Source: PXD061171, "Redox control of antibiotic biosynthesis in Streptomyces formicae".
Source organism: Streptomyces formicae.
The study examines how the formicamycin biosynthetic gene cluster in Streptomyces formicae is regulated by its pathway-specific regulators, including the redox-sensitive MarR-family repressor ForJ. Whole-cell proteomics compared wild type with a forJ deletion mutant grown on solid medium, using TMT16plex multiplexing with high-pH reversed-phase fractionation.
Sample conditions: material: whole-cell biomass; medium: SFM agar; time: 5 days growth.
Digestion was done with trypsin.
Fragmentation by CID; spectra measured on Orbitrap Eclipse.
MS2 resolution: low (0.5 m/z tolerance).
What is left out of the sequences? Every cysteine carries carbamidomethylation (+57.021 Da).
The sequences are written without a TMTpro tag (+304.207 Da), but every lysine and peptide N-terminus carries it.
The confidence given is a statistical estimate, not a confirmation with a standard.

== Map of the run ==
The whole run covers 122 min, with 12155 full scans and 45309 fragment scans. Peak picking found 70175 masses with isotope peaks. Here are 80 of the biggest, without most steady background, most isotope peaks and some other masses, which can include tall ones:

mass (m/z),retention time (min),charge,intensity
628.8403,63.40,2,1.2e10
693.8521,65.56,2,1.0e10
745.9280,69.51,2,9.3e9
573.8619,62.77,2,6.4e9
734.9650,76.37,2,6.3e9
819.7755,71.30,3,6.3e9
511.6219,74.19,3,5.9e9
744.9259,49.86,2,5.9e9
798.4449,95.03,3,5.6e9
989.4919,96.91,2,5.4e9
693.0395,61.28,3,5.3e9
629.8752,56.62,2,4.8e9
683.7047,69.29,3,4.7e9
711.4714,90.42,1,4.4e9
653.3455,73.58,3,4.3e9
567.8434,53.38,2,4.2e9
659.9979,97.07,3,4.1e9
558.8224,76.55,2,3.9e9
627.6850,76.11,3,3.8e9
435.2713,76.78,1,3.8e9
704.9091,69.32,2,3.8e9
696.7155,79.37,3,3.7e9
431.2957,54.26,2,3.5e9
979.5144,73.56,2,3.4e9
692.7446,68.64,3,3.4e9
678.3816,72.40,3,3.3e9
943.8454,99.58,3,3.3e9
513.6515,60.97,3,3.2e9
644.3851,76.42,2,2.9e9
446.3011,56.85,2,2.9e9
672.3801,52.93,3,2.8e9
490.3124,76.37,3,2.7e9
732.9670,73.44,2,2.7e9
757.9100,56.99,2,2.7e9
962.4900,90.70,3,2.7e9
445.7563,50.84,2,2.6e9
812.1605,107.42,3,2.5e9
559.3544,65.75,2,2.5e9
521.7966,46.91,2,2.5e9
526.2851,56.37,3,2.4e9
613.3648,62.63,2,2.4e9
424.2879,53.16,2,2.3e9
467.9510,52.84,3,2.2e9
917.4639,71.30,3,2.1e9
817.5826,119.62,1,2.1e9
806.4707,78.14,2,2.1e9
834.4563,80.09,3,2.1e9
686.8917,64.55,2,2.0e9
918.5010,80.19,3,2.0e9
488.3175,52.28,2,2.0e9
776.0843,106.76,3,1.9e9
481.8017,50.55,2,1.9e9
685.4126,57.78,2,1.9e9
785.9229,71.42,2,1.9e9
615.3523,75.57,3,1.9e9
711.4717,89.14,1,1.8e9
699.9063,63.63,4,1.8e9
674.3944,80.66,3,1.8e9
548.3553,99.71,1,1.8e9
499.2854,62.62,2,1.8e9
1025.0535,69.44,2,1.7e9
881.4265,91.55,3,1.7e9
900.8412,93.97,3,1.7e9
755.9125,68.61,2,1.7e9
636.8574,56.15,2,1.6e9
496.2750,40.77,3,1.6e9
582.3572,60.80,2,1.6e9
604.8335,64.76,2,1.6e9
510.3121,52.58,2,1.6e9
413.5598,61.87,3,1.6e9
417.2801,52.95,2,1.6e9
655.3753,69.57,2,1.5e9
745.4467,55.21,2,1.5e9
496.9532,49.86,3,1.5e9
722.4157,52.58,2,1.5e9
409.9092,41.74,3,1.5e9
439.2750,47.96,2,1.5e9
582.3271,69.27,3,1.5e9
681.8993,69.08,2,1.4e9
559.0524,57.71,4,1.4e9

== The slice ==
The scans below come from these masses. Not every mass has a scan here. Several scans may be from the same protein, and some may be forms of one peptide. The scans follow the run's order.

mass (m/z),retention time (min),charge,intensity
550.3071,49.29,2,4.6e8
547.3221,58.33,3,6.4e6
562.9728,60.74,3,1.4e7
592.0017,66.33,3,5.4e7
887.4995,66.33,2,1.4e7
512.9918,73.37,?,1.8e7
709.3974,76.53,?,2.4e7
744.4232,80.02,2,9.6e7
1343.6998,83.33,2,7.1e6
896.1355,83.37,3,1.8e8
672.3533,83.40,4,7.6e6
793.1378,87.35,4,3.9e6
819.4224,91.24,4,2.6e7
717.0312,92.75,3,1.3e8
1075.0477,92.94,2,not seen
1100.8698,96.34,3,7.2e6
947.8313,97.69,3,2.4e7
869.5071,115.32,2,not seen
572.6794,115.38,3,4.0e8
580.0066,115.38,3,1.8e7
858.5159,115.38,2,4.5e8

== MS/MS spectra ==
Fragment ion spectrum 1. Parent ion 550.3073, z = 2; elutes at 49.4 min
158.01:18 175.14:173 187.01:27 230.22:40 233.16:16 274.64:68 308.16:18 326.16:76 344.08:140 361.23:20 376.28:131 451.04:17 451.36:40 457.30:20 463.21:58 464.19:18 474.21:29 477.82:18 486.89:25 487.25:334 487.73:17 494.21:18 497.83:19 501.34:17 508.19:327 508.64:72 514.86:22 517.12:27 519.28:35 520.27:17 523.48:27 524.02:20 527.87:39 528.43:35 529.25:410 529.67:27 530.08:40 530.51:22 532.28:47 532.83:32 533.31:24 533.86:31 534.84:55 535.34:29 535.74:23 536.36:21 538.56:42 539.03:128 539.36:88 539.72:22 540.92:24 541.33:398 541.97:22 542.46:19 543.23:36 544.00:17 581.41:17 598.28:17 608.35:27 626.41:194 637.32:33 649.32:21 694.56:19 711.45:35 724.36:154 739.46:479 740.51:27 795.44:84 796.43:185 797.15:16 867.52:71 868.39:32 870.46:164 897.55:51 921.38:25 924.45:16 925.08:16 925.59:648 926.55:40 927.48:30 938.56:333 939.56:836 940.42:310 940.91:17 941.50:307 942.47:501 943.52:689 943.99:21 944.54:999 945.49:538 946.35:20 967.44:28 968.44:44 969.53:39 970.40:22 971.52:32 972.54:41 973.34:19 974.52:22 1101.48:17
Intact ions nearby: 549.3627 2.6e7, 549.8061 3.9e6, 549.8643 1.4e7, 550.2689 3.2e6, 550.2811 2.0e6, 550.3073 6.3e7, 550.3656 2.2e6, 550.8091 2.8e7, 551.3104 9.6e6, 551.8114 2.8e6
Peptide matches:
1) ASYLGER: 0.99
What each peak is: 175.14 y1, 361.23 y3, 474.21 y4, 637.32 y5, 724.36 y6, 376.28 b1, 463.21 b2, 626.41 b3, 739.46 b4, 796.43 b5, 925.59 b6, 608.35 b3-H2O, 711.45 a4, 897.55 a6, 541.33 parent-H2O++, 464.19 b2 13C, 740.51 b4 13C, 926.55 b6 13C

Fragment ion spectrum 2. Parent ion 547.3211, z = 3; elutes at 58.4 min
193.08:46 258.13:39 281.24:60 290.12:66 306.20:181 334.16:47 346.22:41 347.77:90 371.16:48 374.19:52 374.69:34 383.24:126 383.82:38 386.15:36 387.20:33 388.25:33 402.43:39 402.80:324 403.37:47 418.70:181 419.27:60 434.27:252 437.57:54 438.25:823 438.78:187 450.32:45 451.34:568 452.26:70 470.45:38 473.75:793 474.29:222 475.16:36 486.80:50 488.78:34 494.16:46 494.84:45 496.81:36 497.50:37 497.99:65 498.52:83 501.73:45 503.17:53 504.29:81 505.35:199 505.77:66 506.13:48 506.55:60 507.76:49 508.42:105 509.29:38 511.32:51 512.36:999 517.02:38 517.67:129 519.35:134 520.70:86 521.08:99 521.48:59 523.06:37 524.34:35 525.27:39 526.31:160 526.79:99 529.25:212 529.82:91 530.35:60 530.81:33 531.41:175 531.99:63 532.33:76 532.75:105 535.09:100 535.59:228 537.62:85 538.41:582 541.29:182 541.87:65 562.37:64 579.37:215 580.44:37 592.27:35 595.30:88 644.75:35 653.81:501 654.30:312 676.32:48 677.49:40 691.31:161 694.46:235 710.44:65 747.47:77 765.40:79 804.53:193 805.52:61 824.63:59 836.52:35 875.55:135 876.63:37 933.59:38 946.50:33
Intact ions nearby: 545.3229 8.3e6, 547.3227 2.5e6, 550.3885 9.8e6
Peptide matches:
1) AESVIAADQK: 0.99
What each peak is: 451.34 y1, 579.37 y2, 694.46 y3, 347.77 y3++, 765.40 y4, 383.24 y4++, 836.52 y5, 418.70 y5++, 505.35 b2, 592.27 b3, 691.31 b4, 804.53 b5, 402.80 b5++, 875.55 b6, 438.25 b6++, 946.50 b7, 473.75 b7++, 531.41 b8++, 595.30 b9++, 747.47 y4-H2O, 452.26 y1 13C, 580.44 y2 13C, 805.52 b5 13C, 876.63 b6 13C

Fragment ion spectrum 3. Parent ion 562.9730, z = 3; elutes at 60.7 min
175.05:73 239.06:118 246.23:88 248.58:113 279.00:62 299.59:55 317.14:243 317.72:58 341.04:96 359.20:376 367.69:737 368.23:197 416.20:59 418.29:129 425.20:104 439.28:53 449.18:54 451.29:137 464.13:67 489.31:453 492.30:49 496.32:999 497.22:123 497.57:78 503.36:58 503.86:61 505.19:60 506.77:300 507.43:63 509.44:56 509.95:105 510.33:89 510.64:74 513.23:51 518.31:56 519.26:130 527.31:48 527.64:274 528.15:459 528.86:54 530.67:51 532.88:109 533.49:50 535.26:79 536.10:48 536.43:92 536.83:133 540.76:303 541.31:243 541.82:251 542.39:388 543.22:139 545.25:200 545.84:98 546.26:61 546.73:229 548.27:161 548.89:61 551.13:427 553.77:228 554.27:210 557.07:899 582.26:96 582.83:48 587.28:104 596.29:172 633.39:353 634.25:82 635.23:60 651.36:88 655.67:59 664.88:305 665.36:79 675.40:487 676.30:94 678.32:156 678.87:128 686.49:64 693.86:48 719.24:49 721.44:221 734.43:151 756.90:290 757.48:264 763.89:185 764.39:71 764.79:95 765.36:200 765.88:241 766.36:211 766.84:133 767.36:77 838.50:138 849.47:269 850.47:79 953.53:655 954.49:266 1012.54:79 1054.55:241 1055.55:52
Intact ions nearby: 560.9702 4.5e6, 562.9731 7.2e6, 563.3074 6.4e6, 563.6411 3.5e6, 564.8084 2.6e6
Peptide matches:
1) IAWYDTHHLAR: 0.99
What each peak is: 175.05 y1, 246.23 y2, 359.20 y3, 496.32 y4, 633.39 y5, 317.14 y5++, 734.43 y6, 367.69 y6++, 849.47 y7, 425.20 y7++, 1012.54 y8, 506.77 y8++, 418.29 b1, 489.31 b2, 675.40 b3, 838.50 b4, 953.53 b5, 1054.55 b6, 528.15 b6++, 596.29 b7++, 664.88 b8++, 721.44 b9++, 756.90 b10++, 587.28 b7-H2O++, 557.07 parent-H2O+++, 497.22 y4 13C, 634.25 y5 13C, 676.30 b3 13C, 850.47 y7 13C, 954.49 b5 13C, 1055.55 b6 13C

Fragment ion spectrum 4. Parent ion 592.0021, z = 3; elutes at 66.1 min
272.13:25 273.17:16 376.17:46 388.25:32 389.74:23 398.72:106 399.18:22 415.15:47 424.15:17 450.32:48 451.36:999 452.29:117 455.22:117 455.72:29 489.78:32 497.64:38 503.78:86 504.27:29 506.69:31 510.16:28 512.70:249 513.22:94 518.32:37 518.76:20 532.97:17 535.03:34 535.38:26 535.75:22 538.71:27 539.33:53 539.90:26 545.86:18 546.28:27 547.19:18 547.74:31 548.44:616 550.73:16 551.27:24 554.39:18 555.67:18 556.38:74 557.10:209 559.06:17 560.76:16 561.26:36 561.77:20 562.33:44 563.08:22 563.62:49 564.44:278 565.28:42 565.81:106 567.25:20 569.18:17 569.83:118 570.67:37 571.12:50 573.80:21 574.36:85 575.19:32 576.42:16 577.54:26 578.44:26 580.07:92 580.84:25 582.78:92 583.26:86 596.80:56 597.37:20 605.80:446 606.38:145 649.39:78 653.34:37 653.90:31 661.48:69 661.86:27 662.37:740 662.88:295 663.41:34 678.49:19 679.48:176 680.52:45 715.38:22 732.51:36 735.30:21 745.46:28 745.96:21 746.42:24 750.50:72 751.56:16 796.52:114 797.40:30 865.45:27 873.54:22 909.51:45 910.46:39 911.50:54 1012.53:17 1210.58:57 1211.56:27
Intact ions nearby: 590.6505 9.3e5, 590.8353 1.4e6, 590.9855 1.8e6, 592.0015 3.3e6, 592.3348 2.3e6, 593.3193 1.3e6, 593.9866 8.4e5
Peptide matches:
1) ATTAM[Oxidation]LDADLK: 0.99
What each peak is: 451.36 y1, 564.44 y2, 679.48 y3, 750.50 y4, 865.45 y5, 489.78 y6++, 796.52 b5, 398.72 b5++, 909.51 b6, 455.22 b6++, 512.70 b7++, 548.44 b8++, 1210.58 b9, 605.80 b9++, 662.37 b10++, 661.48 y3-H2O, 732.51 y4-H2O, 503.78 b7-H2O++, 452.29 y1 13C, 565.28 y2 13C, 680.52 y3 13C, 751.56 y4 13C, 797.40 b5 13C, 1211.56 b9 13C

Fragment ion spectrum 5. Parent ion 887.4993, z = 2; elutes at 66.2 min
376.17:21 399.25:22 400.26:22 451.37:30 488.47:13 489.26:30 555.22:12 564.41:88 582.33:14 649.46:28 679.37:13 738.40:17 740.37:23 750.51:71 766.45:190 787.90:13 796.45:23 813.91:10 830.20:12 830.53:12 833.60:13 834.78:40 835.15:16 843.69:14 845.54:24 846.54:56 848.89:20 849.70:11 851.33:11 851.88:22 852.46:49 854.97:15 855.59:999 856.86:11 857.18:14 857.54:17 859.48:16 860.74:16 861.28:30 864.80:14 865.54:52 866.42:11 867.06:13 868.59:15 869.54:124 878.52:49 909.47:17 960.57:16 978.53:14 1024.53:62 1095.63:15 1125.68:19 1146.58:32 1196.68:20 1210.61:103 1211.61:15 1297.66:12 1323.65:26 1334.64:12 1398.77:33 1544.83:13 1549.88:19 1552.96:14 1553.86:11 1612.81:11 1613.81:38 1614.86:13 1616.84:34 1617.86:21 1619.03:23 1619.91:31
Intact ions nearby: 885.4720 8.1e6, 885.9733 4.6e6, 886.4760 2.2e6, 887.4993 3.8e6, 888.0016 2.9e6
Same neutral mass as scan 4, in a different charge state and at about the same time. Shared peaks include scan 4's b5, b9, y1, y2, y4 and y5.
Peptide matches:
1) ATTAM[Oxidation]LDADLK: 0.99
What each peak is: 451.37 y1, 564.41 y2, 750.51 y4, 865.54 y5, 1398.77 y10, 376.17 b1, 796.45 b5, 1024.53 b7, 1095.63 b8, 1210.61 b9, 1323.65 b10, 878.52 parent-H2O++, 866.42 y5 13C, 1211.61 b9 13C

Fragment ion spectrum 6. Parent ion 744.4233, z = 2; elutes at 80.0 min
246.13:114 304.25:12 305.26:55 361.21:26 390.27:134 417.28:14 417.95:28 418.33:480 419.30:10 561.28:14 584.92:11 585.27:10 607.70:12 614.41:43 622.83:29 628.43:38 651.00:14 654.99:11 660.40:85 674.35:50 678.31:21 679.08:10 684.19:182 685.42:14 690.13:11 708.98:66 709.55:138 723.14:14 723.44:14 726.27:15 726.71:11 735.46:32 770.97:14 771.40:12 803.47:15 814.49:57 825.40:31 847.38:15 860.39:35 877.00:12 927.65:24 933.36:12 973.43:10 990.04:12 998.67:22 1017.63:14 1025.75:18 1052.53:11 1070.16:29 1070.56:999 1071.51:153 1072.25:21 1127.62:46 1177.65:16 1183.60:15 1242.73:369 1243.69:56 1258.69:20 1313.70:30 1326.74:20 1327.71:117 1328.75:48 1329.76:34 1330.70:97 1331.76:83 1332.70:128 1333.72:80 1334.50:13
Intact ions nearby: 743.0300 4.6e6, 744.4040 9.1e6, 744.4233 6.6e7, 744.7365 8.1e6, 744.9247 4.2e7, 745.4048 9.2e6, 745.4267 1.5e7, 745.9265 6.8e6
Peptide matches:
1) IPLGELAEDAR: 0.99
What each peak is: 246.13 y2, 361.21 y3, 674.35 y6, 860.39 y8, 1070.56 y10, 418.33 b1, 628.43 b3, 814.49 b5, 927.65 b6, 998.67 b7, 1127.62 b8, 1242.73 b9, 1313.70 b10, 390.27 a1, 735.46 parent-H2O++, 419.30 b1 13C, 1071.51 y10 13C, 1243.69 b9 13C

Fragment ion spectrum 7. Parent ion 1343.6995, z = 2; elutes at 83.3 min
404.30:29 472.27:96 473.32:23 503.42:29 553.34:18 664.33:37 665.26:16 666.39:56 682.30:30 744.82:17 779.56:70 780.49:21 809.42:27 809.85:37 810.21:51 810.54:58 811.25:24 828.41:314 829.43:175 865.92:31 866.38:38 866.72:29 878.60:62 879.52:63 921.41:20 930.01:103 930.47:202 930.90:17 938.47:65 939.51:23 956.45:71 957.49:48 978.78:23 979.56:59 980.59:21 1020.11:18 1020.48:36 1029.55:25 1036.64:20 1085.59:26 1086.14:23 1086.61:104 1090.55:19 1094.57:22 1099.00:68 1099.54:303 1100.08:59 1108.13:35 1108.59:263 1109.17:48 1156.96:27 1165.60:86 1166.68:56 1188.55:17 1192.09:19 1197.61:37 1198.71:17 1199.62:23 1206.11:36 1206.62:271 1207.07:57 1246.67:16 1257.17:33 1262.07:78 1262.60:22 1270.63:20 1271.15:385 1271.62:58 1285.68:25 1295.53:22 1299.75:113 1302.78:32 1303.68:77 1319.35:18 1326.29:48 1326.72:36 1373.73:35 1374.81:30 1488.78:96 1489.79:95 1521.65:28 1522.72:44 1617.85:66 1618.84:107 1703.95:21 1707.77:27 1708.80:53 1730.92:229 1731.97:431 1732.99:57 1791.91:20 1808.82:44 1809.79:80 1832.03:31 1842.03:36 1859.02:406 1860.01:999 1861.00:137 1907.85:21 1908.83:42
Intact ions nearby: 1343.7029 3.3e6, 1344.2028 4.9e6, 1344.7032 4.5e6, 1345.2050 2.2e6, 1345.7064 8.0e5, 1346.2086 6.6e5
Peptide matches:
1) VVYLVTGEHADEIQPTGTPVEGA: 0.99
What each peak is: 472.27 y5, 828.41 y9, 956.45 y10, 1521.65 y15, 1707.77 y17, 1808.82 y18, 1907.85 y19, 404.30 b1, 503.42 b2, 666.39 b3, 779.56 b4, 878.60 b5, 979.56 b6, 1036.64 b7, 1165.60 b8, 1302.78 b9, 1373.73 b10, 1488.78 b11, 1617.85 b12, 1730.92 b13, 1859.02 b14, 930.47 b14++, 1206.62 b20++, 1271.15 b21++, 938.47 y10-H2O, 1295.53 y13-H2O, 1842.03 b14-NH3, 473.32 y5 13C, 780.49 b4 13C, 829.43 y9 13C, 957.49 y10 13C, 980.59 b6 13C, 1166.68 b8 13C, 1374.81 b10 13C, 1489.79 b11 13C

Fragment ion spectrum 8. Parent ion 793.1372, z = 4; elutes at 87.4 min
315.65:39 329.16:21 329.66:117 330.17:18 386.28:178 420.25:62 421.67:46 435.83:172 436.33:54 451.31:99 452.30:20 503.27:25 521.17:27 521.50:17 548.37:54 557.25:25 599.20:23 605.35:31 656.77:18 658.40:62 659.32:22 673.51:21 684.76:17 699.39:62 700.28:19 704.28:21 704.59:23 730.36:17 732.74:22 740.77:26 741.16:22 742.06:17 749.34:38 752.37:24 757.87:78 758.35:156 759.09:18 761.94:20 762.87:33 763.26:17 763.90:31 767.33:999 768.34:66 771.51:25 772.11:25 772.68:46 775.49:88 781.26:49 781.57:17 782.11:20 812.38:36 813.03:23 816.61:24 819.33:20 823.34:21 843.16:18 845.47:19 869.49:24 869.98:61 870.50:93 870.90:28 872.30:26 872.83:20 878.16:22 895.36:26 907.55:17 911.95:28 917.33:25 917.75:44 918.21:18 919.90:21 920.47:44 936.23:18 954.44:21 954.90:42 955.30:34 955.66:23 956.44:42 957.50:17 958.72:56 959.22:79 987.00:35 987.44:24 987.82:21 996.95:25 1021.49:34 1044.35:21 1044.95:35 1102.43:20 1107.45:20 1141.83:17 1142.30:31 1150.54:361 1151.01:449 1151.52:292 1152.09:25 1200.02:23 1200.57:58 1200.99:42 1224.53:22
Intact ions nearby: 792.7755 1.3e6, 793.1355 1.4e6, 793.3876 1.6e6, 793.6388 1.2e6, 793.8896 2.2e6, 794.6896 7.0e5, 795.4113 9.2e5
Peptide matches:
1) DTHLVPDDNDAAWNVFVHDVASGTNR: 0.99
What each peak is: 605.35 y6, 704.28 y7, 956.44 y9, 1151.01 y21++, 767.33 y21+++, 420.25 b1, 521.17 b2, 329.66 b3++, 771.51 b4, 386.28 b4++, 870.50 b5, 435.83 b5++, 957.50 y9 13C

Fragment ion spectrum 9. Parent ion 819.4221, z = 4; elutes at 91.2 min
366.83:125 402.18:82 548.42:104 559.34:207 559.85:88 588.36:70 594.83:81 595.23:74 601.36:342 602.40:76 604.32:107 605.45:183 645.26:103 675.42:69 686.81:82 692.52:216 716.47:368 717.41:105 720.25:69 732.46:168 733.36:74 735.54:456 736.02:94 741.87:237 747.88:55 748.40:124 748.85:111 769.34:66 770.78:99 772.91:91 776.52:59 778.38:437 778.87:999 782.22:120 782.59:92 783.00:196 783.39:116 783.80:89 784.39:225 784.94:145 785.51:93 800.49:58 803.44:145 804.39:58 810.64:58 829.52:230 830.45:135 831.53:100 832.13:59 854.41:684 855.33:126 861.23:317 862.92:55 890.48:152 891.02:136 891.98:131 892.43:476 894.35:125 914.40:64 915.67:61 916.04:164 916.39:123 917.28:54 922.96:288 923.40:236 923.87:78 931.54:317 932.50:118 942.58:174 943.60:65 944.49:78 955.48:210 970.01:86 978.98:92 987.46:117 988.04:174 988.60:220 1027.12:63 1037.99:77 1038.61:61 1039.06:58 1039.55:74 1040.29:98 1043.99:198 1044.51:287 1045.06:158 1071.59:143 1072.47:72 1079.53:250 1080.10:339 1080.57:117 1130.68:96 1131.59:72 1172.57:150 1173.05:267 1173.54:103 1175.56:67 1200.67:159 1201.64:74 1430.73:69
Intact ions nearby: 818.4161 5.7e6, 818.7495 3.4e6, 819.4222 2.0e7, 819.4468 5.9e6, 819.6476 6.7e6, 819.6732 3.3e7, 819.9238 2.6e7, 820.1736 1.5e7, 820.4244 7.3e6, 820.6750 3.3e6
Peptide matches:
1) EVAAGAQWALEHPDASHEELLDALIER: 0.99
What each peak is: 601.36 y5, 716.47 y6, 829.52 y7, 942.58 y8, 1071.59 y9, 1200.67 y10, 748.40 y13++, 854.41 y15++, 922.96 y16++, 987.46 y17++, 1044.51 y18++, 1079.53 y19++, 720.25 y19+++, 1173.05 y20++, 604.32 b3, 675.42 b4, 732.46 b5, 803.44 b6, 931.54 b7, 1430.73 b11, 784.39 b12++, 890.48 b14++, 1037.99 b17++, 735.54 b18+++, 778.87 b19+++, 892.43 b22+++, 916.04 b23+++, 602.40 y5 13C, 717.41 y6 13C, 733.36 b5 13C, 804.39 b6 13C, 830.45 y7 13C, 932.50 b7 13C, 943.60 y8 13C, 1072.47 y9 13C, 1201.64 y10 13C

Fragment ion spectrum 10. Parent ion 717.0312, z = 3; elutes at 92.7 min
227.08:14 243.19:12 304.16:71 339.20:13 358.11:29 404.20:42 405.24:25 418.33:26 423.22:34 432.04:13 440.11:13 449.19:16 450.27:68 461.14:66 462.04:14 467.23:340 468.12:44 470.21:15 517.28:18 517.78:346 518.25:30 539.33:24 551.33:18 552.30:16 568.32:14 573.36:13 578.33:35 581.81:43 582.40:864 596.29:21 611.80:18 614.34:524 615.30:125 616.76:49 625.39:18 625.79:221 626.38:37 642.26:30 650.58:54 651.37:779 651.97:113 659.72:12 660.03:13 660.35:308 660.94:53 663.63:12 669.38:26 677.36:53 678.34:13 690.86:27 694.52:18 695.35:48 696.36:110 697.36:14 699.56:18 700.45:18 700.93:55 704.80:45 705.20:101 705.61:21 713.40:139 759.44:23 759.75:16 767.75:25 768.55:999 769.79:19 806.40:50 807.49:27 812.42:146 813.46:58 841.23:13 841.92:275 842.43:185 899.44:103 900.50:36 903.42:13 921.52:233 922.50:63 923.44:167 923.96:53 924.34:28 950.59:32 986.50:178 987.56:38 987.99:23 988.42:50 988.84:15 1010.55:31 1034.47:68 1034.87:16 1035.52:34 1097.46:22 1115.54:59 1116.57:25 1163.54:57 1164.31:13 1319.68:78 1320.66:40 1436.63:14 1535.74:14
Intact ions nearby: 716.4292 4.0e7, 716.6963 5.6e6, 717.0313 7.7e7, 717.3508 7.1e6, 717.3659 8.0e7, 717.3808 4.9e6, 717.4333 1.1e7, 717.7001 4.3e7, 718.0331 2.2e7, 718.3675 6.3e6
Peptide matches:
1) ICVEDLESSVVFYER: 0.99
What each peak is: 304.16 y2, 467.23 y3, 614.34 y4, 713.40 y5, 812.42 y6, 899.44 y7, 986.50 y8, 1115.54 y9, 418.33 b1, 578.33 b2, 677.36 b3, 806.40 b4, 921.52 b5, 1034.47 b6, 517.78 b6++, 1163.54 b7, 582.40 b7++, 625.79 b8++, 669.38 b9++, 768.55 b11++, 841.92 b12++, 923.44 b13++, 987.99 b14++, 596.29 y4-H2O, 695.35 y5-H2O, 696.36 y5-NH3, 1319.68 b9-H2O, 660.35 b9-H2O++, 759.44 b11-H2O++, 468.12 y3 13C, 615.30 y4 13C, 678.34 b3 13C, 697.36 y5-NH3 13C, 807.49 b4 13C, 813.46 y6 13C, 900.50 y7 13C, 922.50 b5 13C, 987.56 y8 13C, 1116.57 y9 13C, 1320.66 b9-H2O 13C

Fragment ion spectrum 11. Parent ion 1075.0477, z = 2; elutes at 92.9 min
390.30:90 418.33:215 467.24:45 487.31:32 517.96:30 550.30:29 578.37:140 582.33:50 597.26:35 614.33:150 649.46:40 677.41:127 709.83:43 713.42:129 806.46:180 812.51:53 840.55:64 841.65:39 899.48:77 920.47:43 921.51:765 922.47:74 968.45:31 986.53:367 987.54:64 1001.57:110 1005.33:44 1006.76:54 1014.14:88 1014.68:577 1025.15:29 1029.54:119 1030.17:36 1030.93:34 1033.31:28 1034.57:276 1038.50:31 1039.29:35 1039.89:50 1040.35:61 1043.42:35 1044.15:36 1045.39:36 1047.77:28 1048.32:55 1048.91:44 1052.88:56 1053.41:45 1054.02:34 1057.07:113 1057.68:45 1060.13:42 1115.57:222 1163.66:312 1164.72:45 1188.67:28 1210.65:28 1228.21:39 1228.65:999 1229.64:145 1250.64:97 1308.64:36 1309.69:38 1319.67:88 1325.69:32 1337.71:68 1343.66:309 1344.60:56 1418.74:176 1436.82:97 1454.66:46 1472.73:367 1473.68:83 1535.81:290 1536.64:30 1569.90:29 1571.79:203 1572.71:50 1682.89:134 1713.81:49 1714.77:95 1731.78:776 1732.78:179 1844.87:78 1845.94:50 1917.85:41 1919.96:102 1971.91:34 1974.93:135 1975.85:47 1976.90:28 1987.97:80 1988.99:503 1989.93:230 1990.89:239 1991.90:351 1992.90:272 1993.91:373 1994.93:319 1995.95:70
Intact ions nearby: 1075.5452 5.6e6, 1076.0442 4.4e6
The same neutral mass as scan 10, in a different charge state and at about the same time. The peaks in common include scan 10's b7, y3, y4, y5, y6, y7, y8 and y9.
Peptide matches:
1) ICVEDLESSVVFYER: 0.99
What each peak is: 467.24 y3, 614.33 y4, 713.42 y5, 812.51 y6, 899.48 y7, 986.53 y8, 1115.57 y9, 1228.65 y10, 1343.66 y11, 1472.73 y12, 1571.79 y13, 1731.78 y14, 418.33 b1, 578.37 b2, 677.41 b3, 806.46 b4, 921.51 b5, 1034.57 b6, 1163.66 b7, 1250.64 b8, 1337.71 b9, 1436.82 b10, 1535.81 b11, 1682.89 b12, 1845.94 b13, 1974.93 b14, 597.26 y4-NH3, 968.45 y8-H2O, 1210.65 y10-H2O, 1325.69 y11-H2O, 1454.66 y12-H2O, 1713.81 y14-H2O, 1714.77 y14-NH3, 1319.67 b9-H2O, 1418.74 b10-H2O, 390.30 a1, 550.30 a2, 649.46 a3, 1309.69 a9, 922.47 b5 13C, 987.54 y8 13C, 1164.72 b7 13C, 1229.64 y10 13C, 1344.60 y11 13C, 1473.68 y12 13C, 1536.64 b11 13C, 1572.71 y13 13C, 1732.78 y14 13C, 1975.85 b14 13C

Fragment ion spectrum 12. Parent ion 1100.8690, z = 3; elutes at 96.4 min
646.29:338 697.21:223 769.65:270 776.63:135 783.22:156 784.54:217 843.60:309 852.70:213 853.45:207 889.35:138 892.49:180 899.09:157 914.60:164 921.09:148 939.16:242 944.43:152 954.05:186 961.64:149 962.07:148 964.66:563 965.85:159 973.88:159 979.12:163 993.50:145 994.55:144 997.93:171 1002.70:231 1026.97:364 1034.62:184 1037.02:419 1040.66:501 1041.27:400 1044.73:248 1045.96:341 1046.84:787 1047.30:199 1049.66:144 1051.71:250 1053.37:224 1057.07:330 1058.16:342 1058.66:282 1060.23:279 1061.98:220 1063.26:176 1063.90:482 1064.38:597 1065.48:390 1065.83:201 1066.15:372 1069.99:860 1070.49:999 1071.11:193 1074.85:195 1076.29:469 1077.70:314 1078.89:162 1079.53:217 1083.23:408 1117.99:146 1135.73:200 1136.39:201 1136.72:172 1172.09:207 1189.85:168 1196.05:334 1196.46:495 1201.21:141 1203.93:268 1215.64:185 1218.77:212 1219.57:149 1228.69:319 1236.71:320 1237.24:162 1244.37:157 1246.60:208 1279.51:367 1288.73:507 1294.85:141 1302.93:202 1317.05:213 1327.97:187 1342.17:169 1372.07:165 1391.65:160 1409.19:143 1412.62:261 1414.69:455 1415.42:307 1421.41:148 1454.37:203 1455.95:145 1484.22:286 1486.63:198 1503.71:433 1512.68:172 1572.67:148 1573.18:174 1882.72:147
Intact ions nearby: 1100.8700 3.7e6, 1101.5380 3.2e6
Peptide matches:
1) DGGGPPGPGQTAGHATDGEGAAYLRDTPSER via the M+2 peak: 0.25
What each peak is: 1136.39 y9, 889.35 b17++, 1046.84 b21++

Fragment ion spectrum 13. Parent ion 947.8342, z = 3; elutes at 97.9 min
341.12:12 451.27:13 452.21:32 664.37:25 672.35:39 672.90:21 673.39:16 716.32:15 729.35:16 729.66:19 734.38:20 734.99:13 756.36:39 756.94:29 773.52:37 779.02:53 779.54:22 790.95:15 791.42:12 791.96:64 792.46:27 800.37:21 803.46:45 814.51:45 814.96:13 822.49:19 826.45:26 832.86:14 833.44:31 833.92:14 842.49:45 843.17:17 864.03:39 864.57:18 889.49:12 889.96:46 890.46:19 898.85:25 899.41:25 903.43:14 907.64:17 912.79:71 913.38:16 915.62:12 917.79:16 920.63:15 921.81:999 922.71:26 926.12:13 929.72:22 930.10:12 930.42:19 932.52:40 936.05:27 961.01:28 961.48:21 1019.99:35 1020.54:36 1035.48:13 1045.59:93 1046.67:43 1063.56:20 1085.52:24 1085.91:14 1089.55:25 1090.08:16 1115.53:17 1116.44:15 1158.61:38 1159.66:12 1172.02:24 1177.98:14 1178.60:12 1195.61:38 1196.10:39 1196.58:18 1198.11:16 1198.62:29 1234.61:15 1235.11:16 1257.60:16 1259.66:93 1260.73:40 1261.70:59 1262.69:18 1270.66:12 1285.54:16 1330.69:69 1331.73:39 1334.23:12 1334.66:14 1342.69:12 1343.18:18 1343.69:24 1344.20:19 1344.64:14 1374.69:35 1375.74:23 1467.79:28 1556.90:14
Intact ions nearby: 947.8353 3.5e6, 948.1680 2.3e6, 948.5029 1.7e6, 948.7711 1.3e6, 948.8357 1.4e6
Peptide matches:
1) FPDSAVPQDLHATILEMGQLAQR: 0.99
What each peak is: 672.35 y6, 803.46 y7, 932.52 y8, 1045.59 y9, 1158.61 y10, 1259.66 y11, 1330.69 y12, 1467.79 y13, 912.79 y16++, 961.01 y17++, 1089.55 y20++, 1195.61 y22++, 452.21 b1, 664.37 b3, 921.81 b6, 1261.70 b9, 1374.69 b10, 756.36 b11++, 842.49 b13++, 1019.99 b16++, 1085.52 b17++, 922.71 b6 13C, 1046.67 y9 13C, 1159.66 y10 13C, 1260.73 y11 13C, 1262.69 b9 13C, 1331.73 y12 13C, 1375.74 b10 13C

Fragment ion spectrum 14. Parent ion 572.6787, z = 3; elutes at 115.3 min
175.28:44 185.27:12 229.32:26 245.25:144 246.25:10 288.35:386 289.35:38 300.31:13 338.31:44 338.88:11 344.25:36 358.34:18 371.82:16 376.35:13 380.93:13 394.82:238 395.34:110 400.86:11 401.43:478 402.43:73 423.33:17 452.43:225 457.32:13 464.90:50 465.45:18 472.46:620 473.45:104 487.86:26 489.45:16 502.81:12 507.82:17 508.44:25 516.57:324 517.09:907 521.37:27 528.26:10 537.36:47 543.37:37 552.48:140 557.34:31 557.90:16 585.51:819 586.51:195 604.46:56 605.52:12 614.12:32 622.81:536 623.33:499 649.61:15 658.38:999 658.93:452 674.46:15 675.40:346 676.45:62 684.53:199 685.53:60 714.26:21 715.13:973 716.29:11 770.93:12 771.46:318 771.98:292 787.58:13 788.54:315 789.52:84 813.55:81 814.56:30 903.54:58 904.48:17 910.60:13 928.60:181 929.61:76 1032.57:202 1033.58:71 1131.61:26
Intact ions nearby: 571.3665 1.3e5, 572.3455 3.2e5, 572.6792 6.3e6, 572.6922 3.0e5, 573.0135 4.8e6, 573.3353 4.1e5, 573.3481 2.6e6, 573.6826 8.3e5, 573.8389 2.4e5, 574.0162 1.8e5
Peptide matches:
1) ALDAIDEVIALIR: 0.99
What each peak is: 175.28 y1, 288.35 y2, 401.43 y3, 472.46 y4, 585.51 y5, 684.53 y6, 813.55 y7, 928.60 y8, 464.90 y8++, 521.37 y9++, 245.25 b2++, 604.46 b3, 675.40 b4, 788.54 b5, 394.82 b5++, 903.54 b6, 452.43 b6++, 1032.57 b7, 517.09 b7++, 1131.61 b8, 622.81 b9++, 658.38 b10++, 715.13 b11++, 771.46 b12++, 402.43 y3 13C, 473.45 y4 13C, 586.51 y5 13C, 605.52 b3 13C, 676.45 b4 13C, 685.53 y6 13C, 789.52 b5 13C, 814.56 y7 13C, 904.48 b6 13C, 929.61 y8 13C, 1033.58 b7 13C

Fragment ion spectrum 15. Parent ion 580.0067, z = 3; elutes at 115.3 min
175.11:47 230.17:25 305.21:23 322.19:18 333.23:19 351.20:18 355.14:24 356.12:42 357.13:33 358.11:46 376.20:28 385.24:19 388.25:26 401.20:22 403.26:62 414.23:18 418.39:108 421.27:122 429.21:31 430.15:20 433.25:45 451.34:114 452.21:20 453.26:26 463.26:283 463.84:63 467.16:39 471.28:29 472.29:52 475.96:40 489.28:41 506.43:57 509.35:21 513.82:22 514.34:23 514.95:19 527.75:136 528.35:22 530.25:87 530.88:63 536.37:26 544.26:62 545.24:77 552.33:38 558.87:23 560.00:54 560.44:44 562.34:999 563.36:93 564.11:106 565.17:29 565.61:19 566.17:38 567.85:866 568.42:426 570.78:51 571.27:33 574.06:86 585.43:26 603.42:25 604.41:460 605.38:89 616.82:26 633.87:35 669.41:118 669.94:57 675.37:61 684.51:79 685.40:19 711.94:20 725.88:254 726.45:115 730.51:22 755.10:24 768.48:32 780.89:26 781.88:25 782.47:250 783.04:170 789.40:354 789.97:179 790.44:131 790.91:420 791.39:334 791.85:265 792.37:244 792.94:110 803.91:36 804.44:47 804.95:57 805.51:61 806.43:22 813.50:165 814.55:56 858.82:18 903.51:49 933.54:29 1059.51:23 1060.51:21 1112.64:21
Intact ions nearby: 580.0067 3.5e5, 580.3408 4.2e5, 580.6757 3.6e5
Relative to scan 14, this peptide measures about 21.98 Da heavier. Recurring here: that scan's b3, b4, y1, y3, y4, y5, y6 and y7. Moved by the same mass, divided by the ion's charge: that scan's b6++ to 463.26, b7++ to 527.75, b10++ to 669.41, b11++ to 725.88, b12++ to 782.47.
Peptide matches:
1) ALDAIDEVIALIR with a sodium ion in place of a proton (+21.982 Da) (unlocalised): 0.90
What each peak is: 175.11 y1, 401.20 y3, 472.29 y4, 585.43 y5, 684.51 y6, 813.50 y7, 475.96 y8++, 567.85 y10++, 376.20 b1, 489.28 b2, 604.41 b3, 675.37 b4, 463.26 b6++, 527.75 b7++, 669.41 b10++, 725.88 b11++, 782.47 b12++, 471.28 b2-H2O, 574.06 parent-H2O+++, 605.38 b3 13C, 685.40 y6 13C, 814.55 y7 13C

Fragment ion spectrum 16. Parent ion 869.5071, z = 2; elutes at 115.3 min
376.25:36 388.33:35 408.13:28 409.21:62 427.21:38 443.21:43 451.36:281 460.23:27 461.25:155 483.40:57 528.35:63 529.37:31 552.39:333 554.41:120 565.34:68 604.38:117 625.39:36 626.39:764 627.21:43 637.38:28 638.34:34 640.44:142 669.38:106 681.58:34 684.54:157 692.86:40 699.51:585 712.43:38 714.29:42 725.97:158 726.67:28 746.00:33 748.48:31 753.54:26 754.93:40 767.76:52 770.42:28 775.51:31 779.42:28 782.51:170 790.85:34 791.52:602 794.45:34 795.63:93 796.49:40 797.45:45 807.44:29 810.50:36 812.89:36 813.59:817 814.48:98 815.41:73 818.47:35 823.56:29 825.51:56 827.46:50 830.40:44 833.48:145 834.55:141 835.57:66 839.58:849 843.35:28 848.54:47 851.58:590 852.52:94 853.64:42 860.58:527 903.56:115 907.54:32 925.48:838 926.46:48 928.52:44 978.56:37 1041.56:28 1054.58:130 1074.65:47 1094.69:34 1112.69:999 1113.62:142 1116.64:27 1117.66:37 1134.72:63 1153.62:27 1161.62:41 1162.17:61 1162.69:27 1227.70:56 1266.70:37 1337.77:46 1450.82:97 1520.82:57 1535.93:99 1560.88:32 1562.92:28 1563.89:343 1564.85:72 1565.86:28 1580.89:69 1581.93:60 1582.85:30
The same neutral mass as scan 15, in a different charge state and at about the same time. A modification may sit on another residue here, which would move the fragments between the two sites. The peaks in common include that scan's b1, y6 and y7.
Peptide matches:
1) ALDAIDEVIALIR with a sodium ion in place of a proton (+21.982 Da) (unlocalised): 0.90
What each peak is: 684.54 y6, 813.59 y7, 928.52 y8, 1112.69 y10, 625.39 y11++, 376.25 b1, 626.39 b3, 810.50 b5, 925.48 b6, 1054.58 b7, 1153.62 b8, 1266.70 b9, 1337.77 b10, 1450.82 b11, 1563.89 b12, 795.63 y7-H2O, 1094.69 y10-H2O, 907.54 b6-H2O, 461.25 a2, 669.38 a4, 782.51 a5, 1535.93 a12, 860.58 parent-H2O++, 627.21 b3 13C, 814.48 y7 13C, 926.46 b6 13C, 1113.62 y10 13C, 1564.85 b12 13C

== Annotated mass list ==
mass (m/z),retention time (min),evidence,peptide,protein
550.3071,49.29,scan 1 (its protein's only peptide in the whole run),ASYLGER,"Phosphoenolpyruvate-dihydroxyacetone phosphotransferase, ADP-binding subunit DhaL (A0A291Q251) (rests on one peptide)"
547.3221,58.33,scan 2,AESVIAADQK,Phosphate-specific transport system accessory protein PhoU (A0A291QB74)
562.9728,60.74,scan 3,IAWYDTHHLAR,Putative MerR-family transcriptional regulator (A0A291Q9K7)
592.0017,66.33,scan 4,ATTAM[Oxidation]LDADLK,Phosphate-specific transport system accessory protein PhoU (A0A291QB74)
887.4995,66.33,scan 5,ATTAM[Oxidation]LDADLK,Phosphate-specific transport system accessory protein PhoU (A0A291QB74)
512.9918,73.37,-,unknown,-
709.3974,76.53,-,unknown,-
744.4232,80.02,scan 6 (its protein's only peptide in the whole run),IPLGELAEDAR,AC2 (Proteasome assembly chaperone) family (A0A291Q420) (rests on one peptide)
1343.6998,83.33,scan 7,VVYLVTGEHADEIQPTGTPVEGA,Phosphate-specific transport system accessory protein PhoU (A0A291QB74)
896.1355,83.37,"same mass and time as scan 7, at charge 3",VVYLVTGEHADEIQPTGTPVEGA,Phosphate-specific transport system accessory protein PhoU (A0A291QB74)
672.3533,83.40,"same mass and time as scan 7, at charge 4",VVYLVTGEHADEIQPTGTPVEGA,Phosphate-specific transport system accessory protein PhoU (A0A291QB74)
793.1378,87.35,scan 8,DTHLVPDDNDAAWNVFVHDVASGTNR,WD40 domain protein beta Propeller (A0A291QG87)
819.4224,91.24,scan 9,EVAAGAQWALEHPDASHEELLDALIER,gyrA
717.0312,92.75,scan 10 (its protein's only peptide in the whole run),ICVEDLESSVVFYER,Lactoylglutathione lyase-related lyase (A0A291QK87) (rests on one peptide)
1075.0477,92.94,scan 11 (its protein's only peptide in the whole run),ICVEDLESSVVFYER,Lactoylglutathione lyase-related lyase (A0A291QK87) (rests on one peptide)
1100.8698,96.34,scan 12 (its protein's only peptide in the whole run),DGGGPPGPGQTAGHATDGEGAAYLRDTPSER via the M+2 peak (only a guess),"AC2 (Proteasome assembly chaperone) family (A0A291Q420), if the peptide is right (rests on one peptide)"
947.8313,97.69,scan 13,FPDSAVPQDLHATILEMGQLAQR,Phosphate-specific transport system accessory protein PhoU (A0A291QB74)
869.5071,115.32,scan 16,ALDAIDEVIALIR + a sodium ion in place of a proton (+21.982 Da) (site open),gyrA
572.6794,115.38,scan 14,ALDAIDEVIALIR,gyrA
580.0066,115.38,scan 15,"ALDAIDEVIALIR and a sodium ion in place of a proton (+21.982 Da), position not fixed by the fragments",gyrA
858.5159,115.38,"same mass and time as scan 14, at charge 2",ALDAIDEVIALIR,gyrA

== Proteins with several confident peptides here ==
- Scans 2, 4, 5, 7 and 13: 4 peptides of Phosphate-specific transport system accessory protein PhoU (KY5_3738, A0A291QB74). These scans cover residues 30-40, 42-51, 108-130 and 204-226 of its 226 residues.
- Scans 9, 14, 15 and 16: 2 peptides of DNA gyrase subunit A (gyrA, A0ABY3WC00). These scans cover residues 202-228 and 402-414 of its 874 residues.